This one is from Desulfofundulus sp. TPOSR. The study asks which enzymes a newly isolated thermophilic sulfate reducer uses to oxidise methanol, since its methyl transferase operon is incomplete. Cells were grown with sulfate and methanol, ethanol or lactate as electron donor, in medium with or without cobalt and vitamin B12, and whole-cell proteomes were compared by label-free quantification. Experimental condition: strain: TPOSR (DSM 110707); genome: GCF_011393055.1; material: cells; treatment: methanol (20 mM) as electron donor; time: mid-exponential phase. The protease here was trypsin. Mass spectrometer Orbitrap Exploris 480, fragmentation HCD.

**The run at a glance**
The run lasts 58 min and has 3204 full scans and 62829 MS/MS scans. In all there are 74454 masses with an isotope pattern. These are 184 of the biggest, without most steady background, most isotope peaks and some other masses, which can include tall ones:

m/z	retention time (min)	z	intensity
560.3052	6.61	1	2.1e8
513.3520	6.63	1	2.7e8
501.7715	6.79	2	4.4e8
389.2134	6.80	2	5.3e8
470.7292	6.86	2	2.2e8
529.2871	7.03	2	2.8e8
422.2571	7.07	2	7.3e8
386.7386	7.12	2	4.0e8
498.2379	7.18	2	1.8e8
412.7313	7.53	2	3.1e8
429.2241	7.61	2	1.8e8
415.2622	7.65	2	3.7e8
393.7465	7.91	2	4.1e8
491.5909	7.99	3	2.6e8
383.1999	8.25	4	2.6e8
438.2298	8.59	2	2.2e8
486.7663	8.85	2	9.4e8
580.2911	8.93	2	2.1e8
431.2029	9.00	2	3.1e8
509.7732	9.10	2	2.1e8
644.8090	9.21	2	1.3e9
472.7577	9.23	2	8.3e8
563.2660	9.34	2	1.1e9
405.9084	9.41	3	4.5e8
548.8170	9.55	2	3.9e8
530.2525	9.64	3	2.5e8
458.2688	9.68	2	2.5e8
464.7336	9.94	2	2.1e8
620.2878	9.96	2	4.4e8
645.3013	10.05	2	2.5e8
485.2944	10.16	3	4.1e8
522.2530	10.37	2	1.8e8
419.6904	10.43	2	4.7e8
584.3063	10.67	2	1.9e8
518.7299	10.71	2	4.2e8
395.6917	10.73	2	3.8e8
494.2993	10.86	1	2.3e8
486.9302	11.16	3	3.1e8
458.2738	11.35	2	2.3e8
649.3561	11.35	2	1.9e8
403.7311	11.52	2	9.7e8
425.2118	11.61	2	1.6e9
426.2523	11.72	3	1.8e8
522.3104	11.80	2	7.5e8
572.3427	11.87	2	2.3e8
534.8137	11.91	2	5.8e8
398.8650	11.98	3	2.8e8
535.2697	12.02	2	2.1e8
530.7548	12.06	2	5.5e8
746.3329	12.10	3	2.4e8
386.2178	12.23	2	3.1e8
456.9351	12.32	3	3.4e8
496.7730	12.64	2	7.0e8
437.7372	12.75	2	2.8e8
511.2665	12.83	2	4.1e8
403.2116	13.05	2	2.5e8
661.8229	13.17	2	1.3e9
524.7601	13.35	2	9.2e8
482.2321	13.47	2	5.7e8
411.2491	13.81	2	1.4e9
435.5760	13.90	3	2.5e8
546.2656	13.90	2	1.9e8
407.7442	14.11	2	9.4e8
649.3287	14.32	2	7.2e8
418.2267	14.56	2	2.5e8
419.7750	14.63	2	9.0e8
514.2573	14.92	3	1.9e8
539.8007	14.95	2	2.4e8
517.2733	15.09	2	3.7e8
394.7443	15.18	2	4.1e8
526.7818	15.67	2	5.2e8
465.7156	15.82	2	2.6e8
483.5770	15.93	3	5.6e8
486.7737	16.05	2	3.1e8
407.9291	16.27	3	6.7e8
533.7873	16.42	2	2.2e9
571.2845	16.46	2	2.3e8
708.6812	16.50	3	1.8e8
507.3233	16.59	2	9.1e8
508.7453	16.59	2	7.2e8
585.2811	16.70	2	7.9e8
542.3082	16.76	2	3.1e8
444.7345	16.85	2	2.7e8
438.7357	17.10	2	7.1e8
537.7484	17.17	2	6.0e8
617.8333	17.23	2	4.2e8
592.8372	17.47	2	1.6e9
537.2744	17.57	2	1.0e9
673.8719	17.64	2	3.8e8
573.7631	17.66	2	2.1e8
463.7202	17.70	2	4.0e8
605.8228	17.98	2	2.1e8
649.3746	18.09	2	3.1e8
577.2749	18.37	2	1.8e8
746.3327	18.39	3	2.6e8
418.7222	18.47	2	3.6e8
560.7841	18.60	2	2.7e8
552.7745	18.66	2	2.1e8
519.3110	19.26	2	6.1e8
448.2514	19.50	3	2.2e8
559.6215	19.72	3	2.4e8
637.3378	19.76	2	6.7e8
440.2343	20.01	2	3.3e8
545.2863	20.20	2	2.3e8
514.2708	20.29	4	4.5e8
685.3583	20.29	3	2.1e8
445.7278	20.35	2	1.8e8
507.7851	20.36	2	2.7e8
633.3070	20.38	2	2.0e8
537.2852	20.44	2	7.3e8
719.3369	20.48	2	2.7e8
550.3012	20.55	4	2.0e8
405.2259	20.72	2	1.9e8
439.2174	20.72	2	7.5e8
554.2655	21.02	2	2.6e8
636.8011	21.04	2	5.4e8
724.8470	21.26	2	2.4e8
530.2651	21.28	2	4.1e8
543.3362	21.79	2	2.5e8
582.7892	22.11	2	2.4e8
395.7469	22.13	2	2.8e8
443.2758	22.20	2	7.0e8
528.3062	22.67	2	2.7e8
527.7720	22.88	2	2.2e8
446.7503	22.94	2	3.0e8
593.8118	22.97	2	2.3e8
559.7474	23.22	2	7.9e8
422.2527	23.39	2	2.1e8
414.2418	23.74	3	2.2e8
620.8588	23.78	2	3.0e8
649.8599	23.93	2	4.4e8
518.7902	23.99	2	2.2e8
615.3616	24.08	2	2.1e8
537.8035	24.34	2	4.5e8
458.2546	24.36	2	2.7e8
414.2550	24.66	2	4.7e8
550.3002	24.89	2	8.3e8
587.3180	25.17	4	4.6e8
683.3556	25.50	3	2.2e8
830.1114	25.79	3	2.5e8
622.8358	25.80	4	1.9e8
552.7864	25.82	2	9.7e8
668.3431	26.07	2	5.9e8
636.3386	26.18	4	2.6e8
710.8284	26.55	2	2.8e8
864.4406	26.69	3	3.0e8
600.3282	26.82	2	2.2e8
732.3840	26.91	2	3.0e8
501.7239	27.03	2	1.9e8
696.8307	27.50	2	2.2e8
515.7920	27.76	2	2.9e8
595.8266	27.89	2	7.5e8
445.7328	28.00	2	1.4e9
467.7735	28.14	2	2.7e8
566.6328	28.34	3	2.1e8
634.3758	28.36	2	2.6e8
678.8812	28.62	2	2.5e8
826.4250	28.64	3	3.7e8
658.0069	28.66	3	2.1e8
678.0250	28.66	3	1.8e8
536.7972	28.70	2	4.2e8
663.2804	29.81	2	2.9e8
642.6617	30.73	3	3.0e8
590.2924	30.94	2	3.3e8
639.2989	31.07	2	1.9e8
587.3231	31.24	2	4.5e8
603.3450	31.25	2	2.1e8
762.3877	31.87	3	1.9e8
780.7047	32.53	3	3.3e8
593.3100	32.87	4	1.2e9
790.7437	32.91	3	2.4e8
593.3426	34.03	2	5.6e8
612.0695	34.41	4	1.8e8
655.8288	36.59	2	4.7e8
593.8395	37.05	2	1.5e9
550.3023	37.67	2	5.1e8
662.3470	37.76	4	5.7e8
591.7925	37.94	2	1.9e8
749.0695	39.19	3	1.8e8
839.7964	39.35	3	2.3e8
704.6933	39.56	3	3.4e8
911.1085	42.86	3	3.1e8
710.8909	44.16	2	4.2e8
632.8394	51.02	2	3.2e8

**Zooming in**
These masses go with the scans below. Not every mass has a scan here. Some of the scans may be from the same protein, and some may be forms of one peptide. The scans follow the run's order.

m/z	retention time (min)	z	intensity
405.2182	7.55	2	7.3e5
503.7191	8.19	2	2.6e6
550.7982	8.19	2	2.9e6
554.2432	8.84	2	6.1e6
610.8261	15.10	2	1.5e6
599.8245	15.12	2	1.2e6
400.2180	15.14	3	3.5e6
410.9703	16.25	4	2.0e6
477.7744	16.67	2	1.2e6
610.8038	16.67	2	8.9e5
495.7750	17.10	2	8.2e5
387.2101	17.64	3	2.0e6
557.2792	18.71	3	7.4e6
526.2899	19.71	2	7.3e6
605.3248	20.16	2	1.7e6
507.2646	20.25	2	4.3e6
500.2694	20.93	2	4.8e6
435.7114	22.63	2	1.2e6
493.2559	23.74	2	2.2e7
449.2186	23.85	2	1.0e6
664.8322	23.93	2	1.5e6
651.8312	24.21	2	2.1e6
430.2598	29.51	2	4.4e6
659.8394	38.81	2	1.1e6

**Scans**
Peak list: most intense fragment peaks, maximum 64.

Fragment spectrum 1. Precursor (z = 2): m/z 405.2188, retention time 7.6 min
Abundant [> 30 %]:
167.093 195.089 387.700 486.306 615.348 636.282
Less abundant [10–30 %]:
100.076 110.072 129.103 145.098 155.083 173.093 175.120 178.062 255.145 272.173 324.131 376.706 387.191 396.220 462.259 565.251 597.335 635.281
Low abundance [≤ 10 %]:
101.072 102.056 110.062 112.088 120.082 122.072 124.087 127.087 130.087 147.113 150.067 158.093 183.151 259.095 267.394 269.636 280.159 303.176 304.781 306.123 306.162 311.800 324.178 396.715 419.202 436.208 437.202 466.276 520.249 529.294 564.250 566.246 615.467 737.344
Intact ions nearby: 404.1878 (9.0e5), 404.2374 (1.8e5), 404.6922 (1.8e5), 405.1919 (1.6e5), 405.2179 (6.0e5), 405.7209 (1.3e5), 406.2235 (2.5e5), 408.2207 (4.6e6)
Ions assigned:
| m/z | ion |
|---|---|
| 175.120 | y1+ +R |
| 272.173 | y2+ +P |
| 486.306 | y4+ +TI |
| 615.348 | y5+ +E |
| 376.706 | y6++ +H |
| 195.089 | b2+ +GH |
| 324.131 | b3+ +E |
| 269.636 | b5++ +TI |
| 158.093 | y1-NH3+ |
| 255.145 | y2-NH3+ |
| 597.335 | y5-H2O+ |
| 306.123 | b3-H2O+ |
| 520.249 | b5-H2O+ |
| 167.093 | a2+ |
| 102.056 | E immonium |
| 110.072 | H immonium |
| 112.088 | R-NH3 immonium |
Rank 1: GHETIPR
Match probability: 98%

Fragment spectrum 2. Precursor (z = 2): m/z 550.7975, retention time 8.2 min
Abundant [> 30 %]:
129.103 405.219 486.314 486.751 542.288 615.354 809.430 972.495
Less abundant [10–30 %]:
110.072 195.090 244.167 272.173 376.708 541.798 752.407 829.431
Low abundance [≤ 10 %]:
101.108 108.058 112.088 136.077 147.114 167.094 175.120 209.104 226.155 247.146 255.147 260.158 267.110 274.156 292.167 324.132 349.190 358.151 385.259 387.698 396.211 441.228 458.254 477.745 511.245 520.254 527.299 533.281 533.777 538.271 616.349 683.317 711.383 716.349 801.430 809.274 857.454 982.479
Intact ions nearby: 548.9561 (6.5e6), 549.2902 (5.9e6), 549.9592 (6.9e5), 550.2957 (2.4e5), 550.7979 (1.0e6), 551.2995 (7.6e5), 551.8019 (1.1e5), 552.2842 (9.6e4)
Against scan 1, this peptide measures about 291.16 Da heavier. Shared peaks include scan 1's y1+, y2+, y5+ and y6++.
Ions assigned:
| m/z | ion |
|---|---|
| 175.120 | y1+ +R |
| 272.173 | y2+ +P |
| 385.259 | y3+ +I |
| 615.354 | y5+ +ET |
| 752.407 | y6+ +H |
| 376.708 | y6++ |
| 809.430 | y7+ +G |
| 405.219 | y7++ |
| 972.495 | y8+ +Y |
| 486.751 | y8++ |
| 292.167 | b2+ +KY |
| 349.190 | b3+ +G |
| 829.431 | b7+ |
| 255.147 | y2-NH3+ |
| 396.211 | y7-H2O++ |
| 477.745 | y8-H2O++ |
| 274.156 | b2-H2O+ |
| 101.108 | a1+ |
| 801.430 | a7+ |
| 541.798 | prec-H2O++ |
| 542.288 | prec-NH3++ |
| 167.094 | internal GH-CO |
| 195.090 | internal GH |
| 267.110 | internal HE |
| 324.132 | internal GHE |
| 358.151 | internal YGH |
| 110.072 | H immonium |
| 112.088 | R-NH3 immonium |
| 136.077 | Y immonium |
Rank 1: KYGHETIPR
Match probability: 99%

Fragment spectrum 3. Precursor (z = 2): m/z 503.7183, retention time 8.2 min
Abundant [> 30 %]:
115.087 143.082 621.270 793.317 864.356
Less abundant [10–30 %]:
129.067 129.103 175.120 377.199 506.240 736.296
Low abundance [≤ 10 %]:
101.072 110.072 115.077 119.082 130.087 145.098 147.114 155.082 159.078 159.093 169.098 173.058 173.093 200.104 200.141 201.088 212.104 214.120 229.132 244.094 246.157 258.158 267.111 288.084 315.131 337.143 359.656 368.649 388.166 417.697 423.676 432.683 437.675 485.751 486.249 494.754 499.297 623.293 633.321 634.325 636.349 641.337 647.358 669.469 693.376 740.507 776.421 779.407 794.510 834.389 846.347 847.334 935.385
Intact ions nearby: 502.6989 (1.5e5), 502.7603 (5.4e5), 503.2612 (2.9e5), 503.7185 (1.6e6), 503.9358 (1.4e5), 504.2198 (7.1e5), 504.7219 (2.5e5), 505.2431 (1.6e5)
Ions assigned:
| m/z | ion |
|---|---|
| 175.120 | y1+ +R |
| 246.157 | y2+ +A |
| 377.199 | y3+ +M |
| 506.240 | y4+ +E |
| 621.270 | y5+ +D |
| 736.296 | y6+ +D |
| 368.649 | y6++ |
| 793.317 | y7+ +G |
| 864.356 | y8+ +A |
| 432.683 | y8++ |
| 935.385 | y9+ +A |
| 143.082 | b2+ +AA |
| 214.120 | b3+ +A |
| 229.132 | y2-NH3+ |
| 846.347 | y8-H2O+ |
| 847.334 | y8-NH3+ |
| 423.676 | y8-H2O++ |
| 115.087 | a2+ |
| 101.072 | internal AG-CO |
| 129.067 | internal AG |
| 173.058 | internal GD |
| 200.104 | internal AAG |
| 244.094 | internal AGD |
| 288.084 | internal GDD |
| 315.131 | internal AAGD |
Rank 1: AAAGDDEMAR
Match probability: 99%

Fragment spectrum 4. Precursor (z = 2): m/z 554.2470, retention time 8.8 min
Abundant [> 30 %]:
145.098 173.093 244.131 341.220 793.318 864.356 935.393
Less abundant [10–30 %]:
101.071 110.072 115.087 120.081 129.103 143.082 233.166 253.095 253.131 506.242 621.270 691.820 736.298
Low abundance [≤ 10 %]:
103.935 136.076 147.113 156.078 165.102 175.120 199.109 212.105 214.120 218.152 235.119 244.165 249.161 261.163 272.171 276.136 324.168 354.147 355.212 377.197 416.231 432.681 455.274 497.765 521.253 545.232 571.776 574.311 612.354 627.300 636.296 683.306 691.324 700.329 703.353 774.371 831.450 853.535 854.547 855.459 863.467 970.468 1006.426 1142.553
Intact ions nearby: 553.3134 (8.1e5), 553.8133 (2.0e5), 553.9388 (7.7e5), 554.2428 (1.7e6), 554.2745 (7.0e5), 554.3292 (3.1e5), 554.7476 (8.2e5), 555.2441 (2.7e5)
Compared with scan 3, the neutral mass is about 101.06 Da heavier. Shared peaks include scan 3's y3+, y4+, y5+, y6+, y7+, y8+, y8++ and y9+.
Ions assigned:
| m/z | ion |
|---|---|
| 175.120 | y1+ +R |
| 377.197 | y3+ +MA |
| 506.242 | y4+ +E |
| 621.270 | y5+ +D |
| 736.298 | y6+ +D |
| 793.318 | y7+ +G |
| 864.356 | y8+ +A |
| 432.681 | y8++ |
| 935.393 | y9+ +A |
| 1006.426 | y10+ +A |
| 173.093 | b2+ +TA |
| 244.131 | b3+ +A |
| 145.098 | a2+ |
| 545.232 | prec-H2O++ |
| 115.087 | internal AA-CO |
| 143.082 | internal AA |
| 214.120 | internal AAA |
Rank 1: TAAAGDDEMAR
Match probability: 90%

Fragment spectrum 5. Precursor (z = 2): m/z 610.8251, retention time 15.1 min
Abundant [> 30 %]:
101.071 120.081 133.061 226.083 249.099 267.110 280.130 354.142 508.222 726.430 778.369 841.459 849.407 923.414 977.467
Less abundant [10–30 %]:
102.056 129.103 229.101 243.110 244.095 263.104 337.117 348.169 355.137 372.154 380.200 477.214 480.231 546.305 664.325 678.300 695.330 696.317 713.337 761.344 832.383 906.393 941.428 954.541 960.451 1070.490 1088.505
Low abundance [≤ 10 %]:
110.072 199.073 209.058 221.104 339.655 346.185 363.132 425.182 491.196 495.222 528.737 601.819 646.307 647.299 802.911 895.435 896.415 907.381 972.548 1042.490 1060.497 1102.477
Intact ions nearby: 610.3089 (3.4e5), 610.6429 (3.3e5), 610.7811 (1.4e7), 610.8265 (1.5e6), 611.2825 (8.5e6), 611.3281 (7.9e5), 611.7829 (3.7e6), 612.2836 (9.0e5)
Ions assigned:
| m/z | ion |
|---|---|
| 346.185 | y3+ +GNR |
| 726.430 | y7+ |
| 841.459 | y8+ +D |
| 954.541 | y9+ +I |
| 546.305 | y10++ +H |
| 267.110 | b2+ +EH |
| 380.200 | b3+ +I |
| 495.222 | b4+ +D |
| 249.099 | b2-H2O+ |
| 477.214 | b4-H2O+ |
| 102.056 | a1+ |
| 601.819 | prec-H2O++ |
| 110.072 | H immonium |
Rank 1: EHIDPALVGNR
Match probability: 99%

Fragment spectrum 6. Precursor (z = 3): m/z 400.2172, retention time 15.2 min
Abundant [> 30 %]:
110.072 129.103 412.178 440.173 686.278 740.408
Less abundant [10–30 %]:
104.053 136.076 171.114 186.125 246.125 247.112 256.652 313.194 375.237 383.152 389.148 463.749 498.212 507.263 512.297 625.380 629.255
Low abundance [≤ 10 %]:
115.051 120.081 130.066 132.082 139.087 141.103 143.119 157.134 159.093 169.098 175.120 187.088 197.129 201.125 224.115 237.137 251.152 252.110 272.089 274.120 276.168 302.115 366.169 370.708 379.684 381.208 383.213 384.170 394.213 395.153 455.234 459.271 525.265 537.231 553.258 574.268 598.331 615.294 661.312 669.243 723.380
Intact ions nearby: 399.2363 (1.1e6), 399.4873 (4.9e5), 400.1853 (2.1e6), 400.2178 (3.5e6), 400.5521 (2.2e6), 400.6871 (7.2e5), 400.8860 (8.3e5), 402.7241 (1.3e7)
Ions assigned:
| m/z | ion |
|---|---|
| 175.120 | y1+ +R |
| 276.168 | y2+ +T |
| 375.237 | y3+ +V |
| 512.297 | y4+ +H |
| 256.652 | y4++ |
| 625.380 | y5+ +L |
| 313.194 | y5++ |
| 740.408 | y6+ +D |
| 370.708 | y6++ |
| 463.749 | y7++ +W |
| 507.263 | y8++ +S |
| 381.208 | y9+++ +K |
| 186.125 | b2+ +GK |
| 574.268 | b5+ +SWD |
| 723.380 | y6-NH3+ |
| 455.234 | y7-NH3++ |
| 169.098 | b2-NH3+ |
| 394.213 | prec-H2O+++ |
| 389.148 | internal SWD |
| 110.072 | H immonium |
| 159.093 | W immonium |
Rank 1: GKSWDLHVTR
Match probability: 99%

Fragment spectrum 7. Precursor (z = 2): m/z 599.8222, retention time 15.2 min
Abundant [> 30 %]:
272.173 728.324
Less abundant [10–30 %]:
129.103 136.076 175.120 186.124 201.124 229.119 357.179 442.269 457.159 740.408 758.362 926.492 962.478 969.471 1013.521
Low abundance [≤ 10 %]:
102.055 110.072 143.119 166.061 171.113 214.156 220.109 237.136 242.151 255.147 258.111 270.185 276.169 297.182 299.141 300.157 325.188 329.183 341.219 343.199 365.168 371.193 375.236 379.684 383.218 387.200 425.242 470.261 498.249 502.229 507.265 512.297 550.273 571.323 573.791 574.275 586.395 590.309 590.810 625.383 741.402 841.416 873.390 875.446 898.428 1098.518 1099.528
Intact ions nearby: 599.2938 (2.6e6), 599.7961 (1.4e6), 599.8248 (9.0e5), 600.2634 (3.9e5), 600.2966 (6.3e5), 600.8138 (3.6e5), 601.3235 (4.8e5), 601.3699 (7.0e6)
Same neutral mass as scan 6, at another charge and at about the same time. The peaks in common include scan 6's b2+, y1+, y2+, y3+, y4+, y5+, y6+ and y8++.
Ions assigned:
| m/z | ion |
|---|---|
| 175.120 | y1+ +R |
| 276.169 | y2+ +T |
| 375.236 | y3+ +V |
| 512.297 | y4+ +H |
| 625.383 | y5+ +L |
| 740.408 | y6+ +D |
| 926.492 | y7+ +W |
| 1013.521 | y8+ +S |
| 507.265 | y8++ |
| 186.124 | b2+ +GK |
| 255.147 | b3-H2O+ |
| 110.072 | H immonium |
Rank 1: GKSWDLHVTR
Match probability: 99%

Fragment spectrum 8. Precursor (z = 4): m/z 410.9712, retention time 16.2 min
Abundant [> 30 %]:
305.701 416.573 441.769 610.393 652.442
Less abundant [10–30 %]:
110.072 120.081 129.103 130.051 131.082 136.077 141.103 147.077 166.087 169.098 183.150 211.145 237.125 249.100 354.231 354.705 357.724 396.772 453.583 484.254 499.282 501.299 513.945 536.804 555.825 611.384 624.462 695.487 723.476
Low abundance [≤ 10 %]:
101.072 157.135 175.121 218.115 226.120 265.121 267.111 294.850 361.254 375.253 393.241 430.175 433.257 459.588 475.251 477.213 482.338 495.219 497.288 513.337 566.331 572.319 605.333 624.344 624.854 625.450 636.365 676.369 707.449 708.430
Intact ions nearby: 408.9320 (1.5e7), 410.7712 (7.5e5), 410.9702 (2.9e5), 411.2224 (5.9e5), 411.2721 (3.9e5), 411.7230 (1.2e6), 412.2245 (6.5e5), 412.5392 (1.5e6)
Ions assigned:
| m/z | ion |
|---|---|
| 175.121 | y1+ +R |
| 357.724 | y6++ |
| 393.241 | y7++ +A |
| 441.769 | y8++ +P |
| 294.850 | y8+++ |
| 499.282 | y9++ +D |
| 555.825 | y10++ +I |
| 624.344 | y11++ +H |
| 416.573 | y11+++ |
| 459.588 | y12+++ +E |
| 513.945 | y13+++ +Y |
| 265.121 | b2+ +TY |
| 433.257 | y8-NH3++ |
| 237.125 | a2+ |
| 430.175 | internal YEH |
| 495.219 | internal EHID |
| 110.072 | H immonium |
| 136.077 | Y immonium |
Rank 1: TYEHIDPALVGNRR
Match probability: 99%

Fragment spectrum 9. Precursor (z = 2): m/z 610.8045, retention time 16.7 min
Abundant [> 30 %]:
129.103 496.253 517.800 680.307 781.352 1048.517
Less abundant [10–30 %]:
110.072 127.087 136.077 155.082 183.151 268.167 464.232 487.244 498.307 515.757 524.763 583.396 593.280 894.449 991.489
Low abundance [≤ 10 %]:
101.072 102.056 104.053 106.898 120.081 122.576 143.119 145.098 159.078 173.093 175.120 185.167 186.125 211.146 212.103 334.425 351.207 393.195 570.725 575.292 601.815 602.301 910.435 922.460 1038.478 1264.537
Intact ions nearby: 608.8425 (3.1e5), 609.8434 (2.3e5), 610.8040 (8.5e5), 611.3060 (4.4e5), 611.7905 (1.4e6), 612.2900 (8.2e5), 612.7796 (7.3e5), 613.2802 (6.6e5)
Ions assigned:
| m/z | ion |
|---|---|
| 175.120 | y1+ +R |
| 393.195 | y3+ +MS |
| 464.232 | y4+ +A |
| 593.280 | y5+ +E |
| 680.307 | y6+ +S |
| 781.352 | y7+ +T |
| 894.449 | y8+ +L |
| 991.489 | y9+ +P |
| 496.253 | y9++ |
| 1048.517 | y10+ +G |
| 524.763 | y10++ |
| 575.292 | y11++ +T |
| 173.093 | b2+ +AT |
| 487.244 | y9-H2O++ |
| 515.757 | y10-H2O++ |
| 155.082 | b2-H2O+ |
| 212.103 | b3-H2O+ |
| 145.098 | a2+ |
| 602.301 | prec-NH3++ |
| 159.078 | internal TG |
| 183.151 | internal PL-CO |
| 211.146 | internal PL |
| 268.167 | internal GPL |
| 102.056 | E immonium |
| 104.053 | M immonium |
Rank 1: ATGPLTSEAMSR
Match probability: 99%

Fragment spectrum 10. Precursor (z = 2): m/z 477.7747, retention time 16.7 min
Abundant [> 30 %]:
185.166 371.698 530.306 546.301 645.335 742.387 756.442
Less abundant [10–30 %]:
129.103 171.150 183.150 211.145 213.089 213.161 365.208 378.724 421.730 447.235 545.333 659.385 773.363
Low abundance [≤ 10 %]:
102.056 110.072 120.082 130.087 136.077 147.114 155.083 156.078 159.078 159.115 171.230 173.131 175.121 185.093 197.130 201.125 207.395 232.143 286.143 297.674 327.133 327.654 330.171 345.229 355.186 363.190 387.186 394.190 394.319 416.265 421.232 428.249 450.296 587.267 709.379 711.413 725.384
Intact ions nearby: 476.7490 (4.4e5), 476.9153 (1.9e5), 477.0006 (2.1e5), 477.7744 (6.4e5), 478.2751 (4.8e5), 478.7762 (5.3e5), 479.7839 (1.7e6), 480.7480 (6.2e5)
Ions assigned:
| m/z | ion |
|---|---|
| 175.121 | y1+ +R |
| 232.143 | y2+ +G |
| 345.229 | y3+ +L |
| 416.265 | y4+ +A |
| 530.306 | y5+ +N |
| 645.335 | y6+ +D |
| 742.387 | y7+ +P |
| 371.698 | y7++ |
| 421.232 | y8++ +V |
| 213.161 | b2+ +LV |
| 185.166 | a2+ |
| 185.093 | internal PD-CO |
| 197.130 | internal VP |
| 213.089 | internal PD |
| 327.133 | internal PDN |
Rank 1: LVPDNALGR
Match probability: 99%

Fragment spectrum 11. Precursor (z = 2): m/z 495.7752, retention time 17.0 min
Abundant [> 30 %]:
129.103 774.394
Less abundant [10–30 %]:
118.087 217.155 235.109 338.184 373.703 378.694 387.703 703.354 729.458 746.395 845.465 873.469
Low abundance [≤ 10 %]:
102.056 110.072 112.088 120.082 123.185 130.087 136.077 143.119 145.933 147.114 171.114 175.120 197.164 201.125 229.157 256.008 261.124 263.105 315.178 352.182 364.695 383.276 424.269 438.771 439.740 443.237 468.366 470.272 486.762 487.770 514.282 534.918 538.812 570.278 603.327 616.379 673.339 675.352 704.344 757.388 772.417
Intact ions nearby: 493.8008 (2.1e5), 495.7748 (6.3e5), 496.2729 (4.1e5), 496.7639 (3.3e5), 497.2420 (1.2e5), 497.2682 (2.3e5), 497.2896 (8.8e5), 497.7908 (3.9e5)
Ions assigned:
| m/z | ion |
|---|---|
| 118.087 | y1+ +V |
| 217.155 | y2+ +V |
| 315.178 | b3+ +TGR |
| 443.237 | b4+ +Q |
| 703.354 | b6+ +PY |
| 352.182 | b6++ |
| 774.394 | b7+ +A |
| 387.703 | b7++ |
| 873.469 | b8+ +V |
| 378.694 | b7-H2O++ |
| 746.395 | a7+ |
| 845.465 | a8+ |
| 486.762 | prec-H2O++ |
| 143.119 | internal AV-CO |
| 171.114 | internal AV |
| 235.109 | internal YA |
| 261.124 | internal PY |
| 112.088 | R-NH3 immonium |
| 136.077 | Y immonium |
Rank 1: TGRQPYAVV
Match probability: 98%

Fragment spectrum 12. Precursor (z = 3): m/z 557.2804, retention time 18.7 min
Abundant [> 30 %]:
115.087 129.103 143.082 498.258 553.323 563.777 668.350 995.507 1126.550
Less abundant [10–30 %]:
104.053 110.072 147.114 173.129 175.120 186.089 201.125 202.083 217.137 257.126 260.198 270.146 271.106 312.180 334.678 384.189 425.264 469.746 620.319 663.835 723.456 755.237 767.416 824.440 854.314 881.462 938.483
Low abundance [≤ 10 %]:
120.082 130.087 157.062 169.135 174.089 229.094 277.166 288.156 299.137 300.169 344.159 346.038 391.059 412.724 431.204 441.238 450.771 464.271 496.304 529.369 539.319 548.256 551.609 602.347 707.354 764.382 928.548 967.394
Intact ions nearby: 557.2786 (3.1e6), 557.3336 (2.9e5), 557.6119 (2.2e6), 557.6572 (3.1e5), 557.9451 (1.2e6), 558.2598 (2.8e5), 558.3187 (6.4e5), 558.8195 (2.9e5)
Ions assigned:
| m/z | ion |
|---|---|
| 175.120 | y1+ +R |
| 312.180 | y2+ +H |
| 425.264 | y3+ +I |
| 496.304 | y4+ +A |
| 553.323 | y5+ +G |
| 277.166 | y5++ |
| 668.350 | y6+ +D |
| 334.678 | y6++ |
| 767.416 | y7+ +V |
| 824.440 | y8+ +G |
| 412.724 | y8++ |
| 881.462 | y9+ +G |
| 441.238 | y9++ |
| 938.483 | y10+ +G |
| 469.746 | y10++ |
| 995.507 | y11+ +G |
| 498.258 | y11++ |
| 1126.550 | y12+ +M |
| 563.777 | y12++ |
| 620.319 | y13++ +L |
| 663.835 | y14++ +S |
| 707.354 | y15++ +S |
| 764.382 | y16++ +N |
| 143.082 | b2+ +AA |
| 257.126 | b3+ +N |
| 344.159 | b4+ +S |
| 115.087 | a2+ |
| 173.129 | internal SL-CO |
| 174.089 | internal NS-CO |
| 186.089 | internal AN |
| 201.125 | internal SL |
| 202.083 | internal NS |
| 229.094 | internal GGGG |
| 270.146 | internal SSL-H2O |
| 288.156 | internal SSL |
| 104.053 | M immonium |
| 110.072 | H immonium |
Rank 1: AANSSLMGGGGVDGAIHR
Match probability: 90%

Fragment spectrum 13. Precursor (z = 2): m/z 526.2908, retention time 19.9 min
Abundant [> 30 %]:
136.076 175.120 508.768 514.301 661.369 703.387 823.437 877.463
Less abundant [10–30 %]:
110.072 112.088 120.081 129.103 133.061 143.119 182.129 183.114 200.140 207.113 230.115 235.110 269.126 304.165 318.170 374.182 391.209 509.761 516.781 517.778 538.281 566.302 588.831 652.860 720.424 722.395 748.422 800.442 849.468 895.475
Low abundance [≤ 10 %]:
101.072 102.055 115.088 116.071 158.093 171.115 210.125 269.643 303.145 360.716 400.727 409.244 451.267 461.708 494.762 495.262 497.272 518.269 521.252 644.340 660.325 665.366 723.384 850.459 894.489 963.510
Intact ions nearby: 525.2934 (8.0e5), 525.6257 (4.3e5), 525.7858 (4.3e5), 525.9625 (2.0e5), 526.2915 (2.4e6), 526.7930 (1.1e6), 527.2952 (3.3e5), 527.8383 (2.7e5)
Ions assigned:
| m/z | ion |
|---|---|
| 175.120 | y1+ +R |
| 304.165 | y2+ +E |
| 514.301 | y4+ +PI |
| 661.369 | y5+ +F |
| 409.244 | y6++ +R |
| 235.110 | b2+ +AY |
| 391.209 | b3+ +R |
| 538.281 | b4+ +F |
| 269.643 | b4++ |
| 318.170 | b5++ +P |
| 748.422 | b6+ +I |
| 877.463 | b7+ +E |
| 158.093 | y1-NH3+ |
| 497.272 | y4-NH3+ |
| 644.340 | y5-NH3+ |
| 800.442 | y6-NH3+ |
| 400.727 | y6-NH3++ |
| 963.510 | y7-NH3+ |
| 374.182 | b3-NH3+ |
| 521.252 | b4-NH3+ |
| 207.113 | a2+ |
| 720.424 | a6+ |
| 849.468 | a7+ |
| 517.778 | prec-NH3++ |
| 102.055 | E immonium |
| 112.088 | R-NH3 immonium |
| 120.081 | F immonium |
| 136.076 | Y immonium |
Rank 1: AYRFPIER
Match probability: 75%
Other possibilities: AYRFPLER (20%)

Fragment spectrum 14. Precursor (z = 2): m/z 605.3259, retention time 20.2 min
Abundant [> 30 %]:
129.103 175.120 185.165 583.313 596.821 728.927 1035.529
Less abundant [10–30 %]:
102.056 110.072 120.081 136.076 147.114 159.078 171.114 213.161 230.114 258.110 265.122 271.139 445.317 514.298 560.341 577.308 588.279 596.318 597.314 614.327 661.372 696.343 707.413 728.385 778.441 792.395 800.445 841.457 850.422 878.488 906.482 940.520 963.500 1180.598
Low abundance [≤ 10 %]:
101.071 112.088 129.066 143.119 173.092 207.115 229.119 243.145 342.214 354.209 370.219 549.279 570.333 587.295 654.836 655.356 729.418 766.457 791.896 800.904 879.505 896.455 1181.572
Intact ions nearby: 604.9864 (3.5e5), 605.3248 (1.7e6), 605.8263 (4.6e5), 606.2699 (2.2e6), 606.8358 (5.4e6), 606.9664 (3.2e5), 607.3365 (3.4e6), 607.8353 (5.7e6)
Ions assigned:
| m/z | ion |
|---|---|
| 175.120 | y1+ +R |
| 514.298 | y4+ +PIE |
| 661.372 | y5+ +F |
| 159.078 | b2+ +TG |
| 230.114 | b3+ +A |
| 549.279 | b5+ +YR |
| 696.343 | b6+ +F |
| 906.482 | b8+ +PI |
| 1035.529 | b9+ +E |
| 800.445 | y6-NH3+ |
| 963.500 | y7-NH3+ |
| 878.488 | a8+ |
| 596.318 | prec-H2O++ |
| 596.821 | prec-NH3++ |
| 102.056 | E immonium |
| 112.088 | R-NH3 immonium |
| 120.081 | F immonium |
| 136.076 | Y immonium |
Rank 1: TGAYRFPIER
Match probability: 75%
Other possibilities: TGAYRFPLER (20%)

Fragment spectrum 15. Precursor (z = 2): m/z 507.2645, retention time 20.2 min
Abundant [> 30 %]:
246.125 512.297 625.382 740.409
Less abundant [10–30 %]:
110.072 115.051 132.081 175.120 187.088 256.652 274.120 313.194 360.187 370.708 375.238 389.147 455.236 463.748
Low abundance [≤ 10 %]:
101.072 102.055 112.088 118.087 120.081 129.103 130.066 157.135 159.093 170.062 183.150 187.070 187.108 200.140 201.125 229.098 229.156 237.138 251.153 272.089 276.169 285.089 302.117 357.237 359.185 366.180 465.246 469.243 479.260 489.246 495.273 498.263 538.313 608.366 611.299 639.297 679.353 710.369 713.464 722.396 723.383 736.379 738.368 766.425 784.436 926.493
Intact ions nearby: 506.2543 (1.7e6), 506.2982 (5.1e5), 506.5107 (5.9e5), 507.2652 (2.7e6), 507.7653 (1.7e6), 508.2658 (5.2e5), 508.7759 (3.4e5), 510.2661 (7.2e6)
Against scan 6, this peptide measures about 185.12 Da lighter. Shared peaks include that scan's y3+, y4+, y4++, y5+, y5++, y6+, y6++ and y7++. Shifted by that mass: that scan's b5+ to 389.147 (b3+ here).
Ions assigned:
| m/z | ion |
|---|---|
| 175.120 | y1+ +R |
| 276.169 | y2+ +T |
| 375.238 | y3+ +V |
| 512.297 | y4+ +H |
| 256.652 | y4++ |
| 625.382 | y5+ +L |
| 313.194 | y5++ |
| 740.409 | y6+ +D |
| 370.708 | y6++ |
| 926.493 | y7+ +W |
| 463.748 | y7++ |
| 274.120 | b2+ +SW |
| 389.147 | b3+ +D |
| 639.297 | b5+ +LH |
| 738.368 | b6+ +V |
| 495.273 | y4-NH3+ |
| 722.396 | y6-H2O+ |
| 723.383 | y6-NH3+ |
| 455.236 | y7-NH3++ |
| 246.125 | a2+ |
| 611.299 | a5+ |
| 710.369 | a6+ |
| 498.263 | prec-H2O++ |
| 201.125 | internal VT |
| 237.138 | internal HV |
| 251.153 | internal LH |
| 302.117 | internal WD |
| 366.180 | internal DLH |
| 465.246 | internal DLHV |
| 110.072 | H immonium |
| 112.088 | R-NH3 immonium |
| 159.093 | W immonium |
Rank 1: SWDLHVTR
Match probability: 99%

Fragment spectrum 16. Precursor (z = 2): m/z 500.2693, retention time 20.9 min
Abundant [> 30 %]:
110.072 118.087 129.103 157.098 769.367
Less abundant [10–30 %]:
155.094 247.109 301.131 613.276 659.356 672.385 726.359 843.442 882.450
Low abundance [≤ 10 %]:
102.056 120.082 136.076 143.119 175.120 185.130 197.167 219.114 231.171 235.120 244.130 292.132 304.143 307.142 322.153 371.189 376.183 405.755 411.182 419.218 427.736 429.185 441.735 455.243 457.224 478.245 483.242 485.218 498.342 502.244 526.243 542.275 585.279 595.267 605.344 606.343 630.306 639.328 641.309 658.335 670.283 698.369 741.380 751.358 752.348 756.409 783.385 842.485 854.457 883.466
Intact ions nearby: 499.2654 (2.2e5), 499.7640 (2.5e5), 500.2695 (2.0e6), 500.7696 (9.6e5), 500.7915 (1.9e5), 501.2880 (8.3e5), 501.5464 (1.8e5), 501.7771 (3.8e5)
Ions assigned:
| m/z | ion |
|---|---|
| 118.087 | y1+ +V |
| 231.171 | y2+ +I |
| 659.356 | y5+ +HYQ |
| 756.409 | y6+ +P |
| 843.442 | y7+ +S |
| 157.098 | b2+ +GV |
| 244.130 | b3+ +S |
| 478.245 | b5+ +PH |
| 641.309 | b6+ +Y |
| 769.367 | b7+ +Q |
| 882.450 | b8+ +I |
| 441.735 | b8++ |
| 751.358 | b7-H2O+ |
| 752.348 | b7-NH3+ |
| 376.183 | b7-H2O++ |
| 129.103 | a2+ |
| 854.457 | a8+ |
| 235.120 | internal PH |
| 292.132 | internal YQ |
| 301.131 | internal HY |
| 304.143 | internal SPH-H2O |
| 322.153 | internal SPH |
| 485.218 | internal SPHY |
| 526.243 | internal PHYQ |
| 542.275 | internal HYQI |
| 639.328 | internal PHYQI |
| 110.072 | H immonium |
| 136.076 | Y immonium |
Rank 1: GVSPHYQIV
Match probability: 99%

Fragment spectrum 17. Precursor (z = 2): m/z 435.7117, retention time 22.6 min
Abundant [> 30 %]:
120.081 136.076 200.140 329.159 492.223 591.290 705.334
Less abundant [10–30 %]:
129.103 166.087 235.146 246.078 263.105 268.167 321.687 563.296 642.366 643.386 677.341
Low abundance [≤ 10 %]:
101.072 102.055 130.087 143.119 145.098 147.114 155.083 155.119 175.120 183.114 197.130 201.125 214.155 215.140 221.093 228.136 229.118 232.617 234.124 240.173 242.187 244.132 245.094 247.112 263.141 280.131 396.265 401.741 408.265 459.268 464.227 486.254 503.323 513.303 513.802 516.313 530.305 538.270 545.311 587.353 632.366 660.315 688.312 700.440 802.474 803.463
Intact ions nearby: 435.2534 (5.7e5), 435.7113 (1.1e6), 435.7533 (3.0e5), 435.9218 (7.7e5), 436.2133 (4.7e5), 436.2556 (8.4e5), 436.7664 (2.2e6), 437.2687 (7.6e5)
Ions assigned:
| m/z | ion |
|---|---|
| 166.087 | y1+ +F |
| 280.131 | y2+ +N |
| 329.159 | b3+ +RGD |
| 492.223 | b4+ +Y |
| 591.290 | b5+ +V |
| 705.334 | b6+ +N |
| 263.105 | y2-NH3+ |
| 688.312 | b6-NH3+ |
| 464.227 | a4+ |
| 563.296 | a5+ |
| 677.341 | a6+ |
| 235.146 | internal YV-CO |
| 263.141 | internal YV |
| 120.081 | F immonium |
| 136.076 | Y immonium |
Rank 1: RGDYVNF
Match probability: 85%
Other possibilities: another sequence or form (15%)

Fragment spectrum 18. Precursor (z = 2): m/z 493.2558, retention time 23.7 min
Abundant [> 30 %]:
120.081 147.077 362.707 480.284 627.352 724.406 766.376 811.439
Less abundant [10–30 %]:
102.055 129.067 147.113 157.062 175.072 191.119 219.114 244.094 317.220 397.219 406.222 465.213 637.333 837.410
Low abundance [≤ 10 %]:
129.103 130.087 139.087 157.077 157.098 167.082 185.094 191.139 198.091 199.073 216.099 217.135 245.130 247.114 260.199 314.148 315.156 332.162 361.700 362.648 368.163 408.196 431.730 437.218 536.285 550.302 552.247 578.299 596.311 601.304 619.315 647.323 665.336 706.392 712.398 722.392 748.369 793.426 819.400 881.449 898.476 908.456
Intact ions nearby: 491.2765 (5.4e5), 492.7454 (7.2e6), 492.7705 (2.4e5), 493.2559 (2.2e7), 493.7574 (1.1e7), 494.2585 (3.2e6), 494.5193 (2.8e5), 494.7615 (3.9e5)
Ions assigned:
| m/z | ion |
|---|---|
| 147.113 | y1+ +K |
| 260.199 | y2+ +L |
| 317.220 | y3+ +G |
| 480.284 | y4+ +Y |
| 627.352 | y5+ +F |
| 724.406 | y6+ +P |
| 362.707 | y6++ |
| 811.439 | y7+ +S |
| 406.222 | y7++ |
| 898.476 | y8+ +S |
| 175.072 | b2+ +SS |
| 129.103 | y1-H2O+ |
| 130.087 | y1-NH3+ |
| 793.426 | y7-H2O+ |
| 397.219 | y7-H2O++ |
| 881.449 | y8-NH3+ |
| 157.062 | b2-H2O+ |
| 244.094 | b3-H2O+ |
| 147.077 | a2+ |
| 157.098 | internal SP-CO |
| 167.082 | internal SP-H2O |
| 185.094 | internal SP |
| 217.135 | internal PF-CO |
| 245.130 | internal PF |
| 332.162 | internal SPF |
| 368.163 | internal FYG |
| 408.196 | internal PFY |
| 465.213 | internal PFYG |
| 578.299 | internal PFYGL |
| 120.081 | F immonium |
Rank 1: SSSPFYGLK
Match probability: 99%

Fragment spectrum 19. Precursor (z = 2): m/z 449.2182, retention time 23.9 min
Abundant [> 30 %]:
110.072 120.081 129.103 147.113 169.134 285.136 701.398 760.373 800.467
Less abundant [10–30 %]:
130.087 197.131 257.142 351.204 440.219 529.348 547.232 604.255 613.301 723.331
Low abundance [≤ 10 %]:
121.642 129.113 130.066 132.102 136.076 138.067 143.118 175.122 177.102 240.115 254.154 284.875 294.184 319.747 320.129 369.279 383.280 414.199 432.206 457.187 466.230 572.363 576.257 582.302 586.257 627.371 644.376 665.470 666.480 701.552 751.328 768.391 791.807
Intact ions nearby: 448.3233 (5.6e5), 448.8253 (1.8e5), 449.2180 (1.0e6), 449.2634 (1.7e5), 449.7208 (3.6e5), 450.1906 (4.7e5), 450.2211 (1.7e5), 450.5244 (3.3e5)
Ions assigned:
| m/z | ion |
|---|---|
| 147.113 | y1+ +K |
| 294.184 | y2+ +F |
| 351.204 | y3+ +G |
| 466.230 | y4+ +D |
| 613.301 | y5+ +F |
| 760.373 | y6+ +F |
| 285.136 | b2+ +HF |
| 432.206 | b3+ +F |
| 547.232 | b4+ +D |
| 604.255 | b5+ +G |
| 751.328 | b6+ +F |
| 129.103 | y1-H2O+ |
| 130.087 | y1-NH3+ |
| 414.199 | b3-H2O+ |
| 257.142 | a2+ |
| 576.257 | a5+ |
| 723.331 | a6+ |
| 440.219 | prec-H2O++ |
| 320.129 | internal FDG |
| 110.072 | H immonium |
| 120.081 | F immonium |
Rank 1: HFFDGFK
Match probability: 99%

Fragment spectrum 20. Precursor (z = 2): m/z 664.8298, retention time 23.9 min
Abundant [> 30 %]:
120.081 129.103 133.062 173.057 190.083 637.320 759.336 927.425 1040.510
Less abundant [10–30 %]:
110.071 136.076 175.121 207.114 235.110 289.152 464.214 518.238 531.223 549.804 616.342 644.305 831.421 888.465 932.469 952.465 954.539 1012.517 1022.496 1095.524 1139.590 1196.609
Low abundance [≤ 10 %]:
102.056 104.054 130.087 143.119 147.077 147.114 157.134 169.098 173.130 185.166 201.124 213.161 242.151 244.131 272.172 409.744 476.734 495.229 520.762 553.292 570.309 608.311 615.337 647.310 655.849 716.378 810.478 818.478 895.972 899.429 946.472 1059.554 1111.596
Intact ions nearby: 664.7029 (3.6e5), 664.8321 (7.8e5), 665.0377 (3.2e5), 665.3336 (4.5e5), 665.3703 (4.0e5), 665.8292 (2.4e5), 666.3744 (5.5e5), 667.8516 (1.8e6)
Ions assigned:
| m/z | ion |
|---|---|
| 133.062 | y1+ +N |
| 190.083 | y2+ +G |
| 289.152 | y3+ +V |
| 531.223 | b4+ |
| 644.305 | b5+ +I |
| 759.336 | b6+ +D |
| 927.425 | b8+ +PA |
| 464.214 | b8++ |
| 1040.510 | b9+ +L |
| 520.762 | b9++ |
| 1139.590 | b10+ +V |
| 1196.609 | b11+ +G |
| 173.057 | y2-NH3+ |
| 1022.496 | b9-H2O+ |
| 899.429 | a8+ |
| 1012.517 | a9+ |
| 169.098 | internal PA |
| 185.166 | internal LV-CO |
| 213.161 | internal LV |
| 102.056 | E immonium |
| 110.071 | H immonium |
| 136.076 | Y immonium |
Rank 1: TYEHIDPALVGN
Match probability: 99%

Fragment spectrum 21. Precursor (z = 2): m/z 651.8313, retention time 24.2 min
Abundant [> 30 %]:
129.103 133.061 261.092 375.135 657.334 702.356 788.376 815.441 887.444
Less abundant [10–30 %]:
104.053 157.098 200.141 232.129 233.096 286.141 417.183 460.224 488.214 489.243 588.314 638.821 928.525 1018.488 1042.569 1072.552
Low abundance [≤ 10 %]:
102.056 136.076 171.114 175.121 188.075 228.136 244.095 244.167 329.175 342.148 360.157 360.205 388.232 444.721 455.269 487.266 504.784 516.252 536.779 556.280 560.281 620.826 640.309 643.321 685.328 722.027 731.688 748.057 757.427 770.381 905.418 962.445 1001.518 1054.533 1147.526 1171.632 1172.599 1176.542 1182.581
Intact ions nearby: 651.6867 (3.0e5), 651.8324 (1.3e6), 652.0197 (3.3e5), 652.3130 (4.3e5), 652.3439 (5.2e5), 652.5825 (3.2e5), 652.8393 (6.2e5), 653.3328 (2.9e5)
Ions assigned:
| m/z | ion |
|---|---|
| 175.121 | y1+ +R |
| 360.205 | y3+ +NA |
| 489.243 | y4+ +E |
| 588.314 | y5+ +V |
| 702.356 | y6+ +N |
| 815.441 | y7+ +I |
| 928.525 | y8+ +I |
| 1042.569 | y9+ +N |
| 261.092 | b2+ +ME |
| 375.135 | b3+ +N |
| 685.328 | y6-NH3+ |
| 233.096 | a2+ |
| 643.321 | prec-NH3++ |
| 200.141 | internal NI-CO |
| 228.136 | internal NI |
| 244.095 | internal EN |
| 102.056 | E immonium |
| 104.053 | M immonium |
Rank 1: MENIINVENAR
Match probability: 99%

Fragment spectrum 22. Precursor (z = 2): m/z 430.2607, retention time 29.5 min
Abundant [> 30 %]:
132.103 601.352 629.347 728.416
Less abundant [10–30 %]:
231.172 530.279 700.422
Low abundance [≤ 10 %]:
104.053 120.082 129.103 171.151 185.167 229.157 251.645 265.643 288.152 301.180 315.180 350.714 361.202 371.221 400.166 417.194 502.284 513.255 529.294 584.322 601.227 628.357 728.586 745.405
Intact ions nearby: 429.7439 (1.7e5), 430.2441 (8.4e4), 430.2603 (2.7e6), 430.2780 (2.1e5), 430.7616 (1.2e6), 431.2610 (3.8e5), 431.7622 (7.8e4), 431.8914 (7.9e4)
Ions assigned:
| m/z | ion |
|---|---|
| 132.103 | y1+ +L |
| 231.172 | y2+ +V |
| 288.152 | b2+ +MR |
| 417.194 | b3+ +E |
| 530.279 | b4+ +L |
| 265.643 | b4++ |
| 629.347 | b5+ +V |
| 315.180 | b5++ |
| 728.416 | b6+ +V |
| 400.166 | b3-NH3+ |
| 513.255 | b4-NH3+ |
| 502.284 | a4+ |
| 601.352 | a5+ |
| 700.422 | a6+ |
| 104.053 | M immonium |
Rank 1: MRELVVL
Match probability: 98%

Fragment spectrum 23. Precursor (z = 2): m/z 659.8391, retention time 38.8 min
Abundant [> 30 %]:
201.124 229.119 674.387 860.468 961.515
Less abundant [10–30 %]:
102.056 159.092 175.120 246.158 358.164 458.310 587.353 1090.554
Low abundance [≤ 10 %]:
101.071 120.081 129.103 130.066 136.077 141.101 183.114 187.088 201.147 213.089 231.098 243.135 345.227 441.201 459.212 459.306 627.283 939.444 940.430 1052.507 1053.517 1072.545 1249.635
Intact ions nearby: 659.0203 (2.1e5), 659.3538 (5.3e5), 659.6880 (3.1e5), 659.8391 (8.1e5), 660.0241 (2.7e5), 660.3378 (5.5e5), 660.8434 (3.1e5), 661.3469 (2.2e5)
Ions assigned:
| m/z | ion |
|---|---|
| 175.120 | y1+ +R |
| 246.158 | y2+ +A |
| 345.227 | y3+ +V |
| 458.310 | y4+ +L |
| 587.353 | y5+ +E |
| 674.387 | y6+ +S |
| 860.468 | y7+ +W |
| 961.515 | y8+ +T |
| 1090.554 | y9+ +E |
| 229.119 | b2+ +DL |
| 358.164 | b3+ +E |
| 459.212 | b4+ +T |
| 1072.545 | y9-H2O+ |
| 441.201 | b4-H2O+ |
| 627.283 | b5-H2O+ |
| 201.124 | a2+ |
| 213.089 | internal ET-H2O |
| 231.098 | internal ET |
| 243.135 | internal LE |
| 102.056 | E immonium |
| 159.092 | W immonium |
Rank 1: DLETWSELVAR
Match probability: 99%

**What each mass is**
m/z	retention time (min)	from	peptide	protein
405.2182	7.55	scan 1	GHETIPR	Citramalate synthase (A0A1M6E4K7)
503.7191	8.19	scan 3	AAAGDDEMAR	Adenosylcobinamide kinase (A0A1M6B9N3)
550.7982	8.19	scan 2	KYGHETIPR	Citramalate synthase (A0A1M6E4K7)
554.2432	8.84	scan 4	TAAAGDDEMAR	Adenosylcobinamide kinase (A0A1M6B9N3)
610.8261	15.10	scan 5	EHIDPALVGNR	Citramalate synthase (A0A1M6E4K7)
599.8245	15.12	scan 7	GKSWDLHVTR	Citramalate synthase (A0A1M6E4K7)
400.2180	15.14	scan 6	GKSWDLHVTR	Citramalate synthase (A0A1M6E4K7)
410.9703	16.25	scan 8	TYEHIDPALVGNRR	Citramalate synthase (A0A1M6E4K7)
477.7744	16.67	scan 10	LVPDNALGR	Adenosylcobinamide kinase (A0A1M6B9N3)
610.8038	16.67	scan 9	ATGPLTSEAMSR	trmFO
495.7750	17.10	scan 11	TGRQPYAVV	trmFO
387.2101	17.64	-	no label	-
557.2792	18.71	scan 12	AANSSLMGGGGVDGAIHR	O-acetyl-ADP-ribose deacetylase (A0A6N7IUC8)
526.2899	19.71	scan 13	AYRFPIER (I or L uncertain)	O-acetyl-ADP-ribose deacetylase (A0A6N7IUC8)
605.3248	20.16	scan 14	TGAYRFPIER (I or L uncertain)	O-acetyl-ADP-ribose deacetylase (A0A6N7IUC8)
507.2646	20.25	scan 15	SWDLHVTR	Citramalate synthase (A0A1M6E4K7)
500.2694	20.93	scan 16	GVSPHYQIV	Phenylacetate-coenzyme A ligase (A0A1M6KAR2)
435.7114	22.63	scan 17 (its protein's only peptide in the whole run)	RGDYVNF	S-layer homology domain-containing protein (A0A1M6KQ64) (rests on one peptide)
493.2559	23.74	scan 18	SSSPFYGLK	MinD superfamily P-loop ATPase, contains an inserted ferredoxin domain (A0A1M6I8J5)
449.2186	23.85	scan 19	HFFDGFK	Citramalate synthase (A0A1M6E4K7)
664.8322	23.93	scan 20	TYEHIDPALVGN	Citramalate synthase (A0A1M6E4K7)
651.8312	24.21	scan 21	MENIINVENAR	Type II toxin-antitoxin system prevent-host-death family antitoxin (A0A6N7IV27)
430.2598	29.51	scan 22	MRELVVL	MinD superfamily P-loop ATPase, contains an inserted ferredoxin domain (A0A1M6I8J5)
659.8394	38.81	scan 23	DLETWSELVAR	Phenylacetate-coenzyme A ligase (A0A1M6KAR2)

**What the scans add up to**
- Scans 1, 2, 5, 6, 7, 8, 15, 19 and 20: 8 peptides of Citramalate synthase (SAMN02745219_01096, A0A1M6E4K7, Desulfofundulus thermosubterraneus). These scans cover residues 104-113, 146-152, 254-262 and 312-325 of its 522 residues.
- Scans 3, 4 and 10: 3 peptides of Adenosylcobinamide kinase (SAMN02745219_00359, A0A1M6B9N3, Desulfofundulus thermosubterraneus). These scans cover residues 34-44 and 141-149 of its 188 residues.
- Scans 9 and 11: 2 peptides of Methylenetetrahydrofolate--tRNA-(uracil-5-)-methyltransferase TrmFO (trmFO, A0A1M6EXW7, Desulfofundulus thermosubterraneus). These scans cover residues 134-145 and 255-263 of its 447 residues.
- Scans 12, 13 and 14: 3 peptides of O-acetyl-ADP-ribose deacetylase (GFC01_14830, A0A6N7IUC8, Desulfofundulus thermobenzoicus). These scans cover residues 28-45 and 128-137 of its 185 residues.
- Scans 16 and 23: 2 peptides of Phenylacetate-coenzyme A ligase (SAMN02745219_02829, A0A1M6KAR2, Desulfofundulus thermosubterraneus). These scans cover residues 106-116 and 351-359 of its 434 residues.
- Scans 18 and 22: 2 peptides of MinD superfamily P-loop ATPase, contains an inserted ferredoxin domain (SAMN02745219_02246, A0A1M6I8J5, Desulfofundulus thermosubterraneus). These scans cover residues 1-7 and 51-59 of its 288 residues.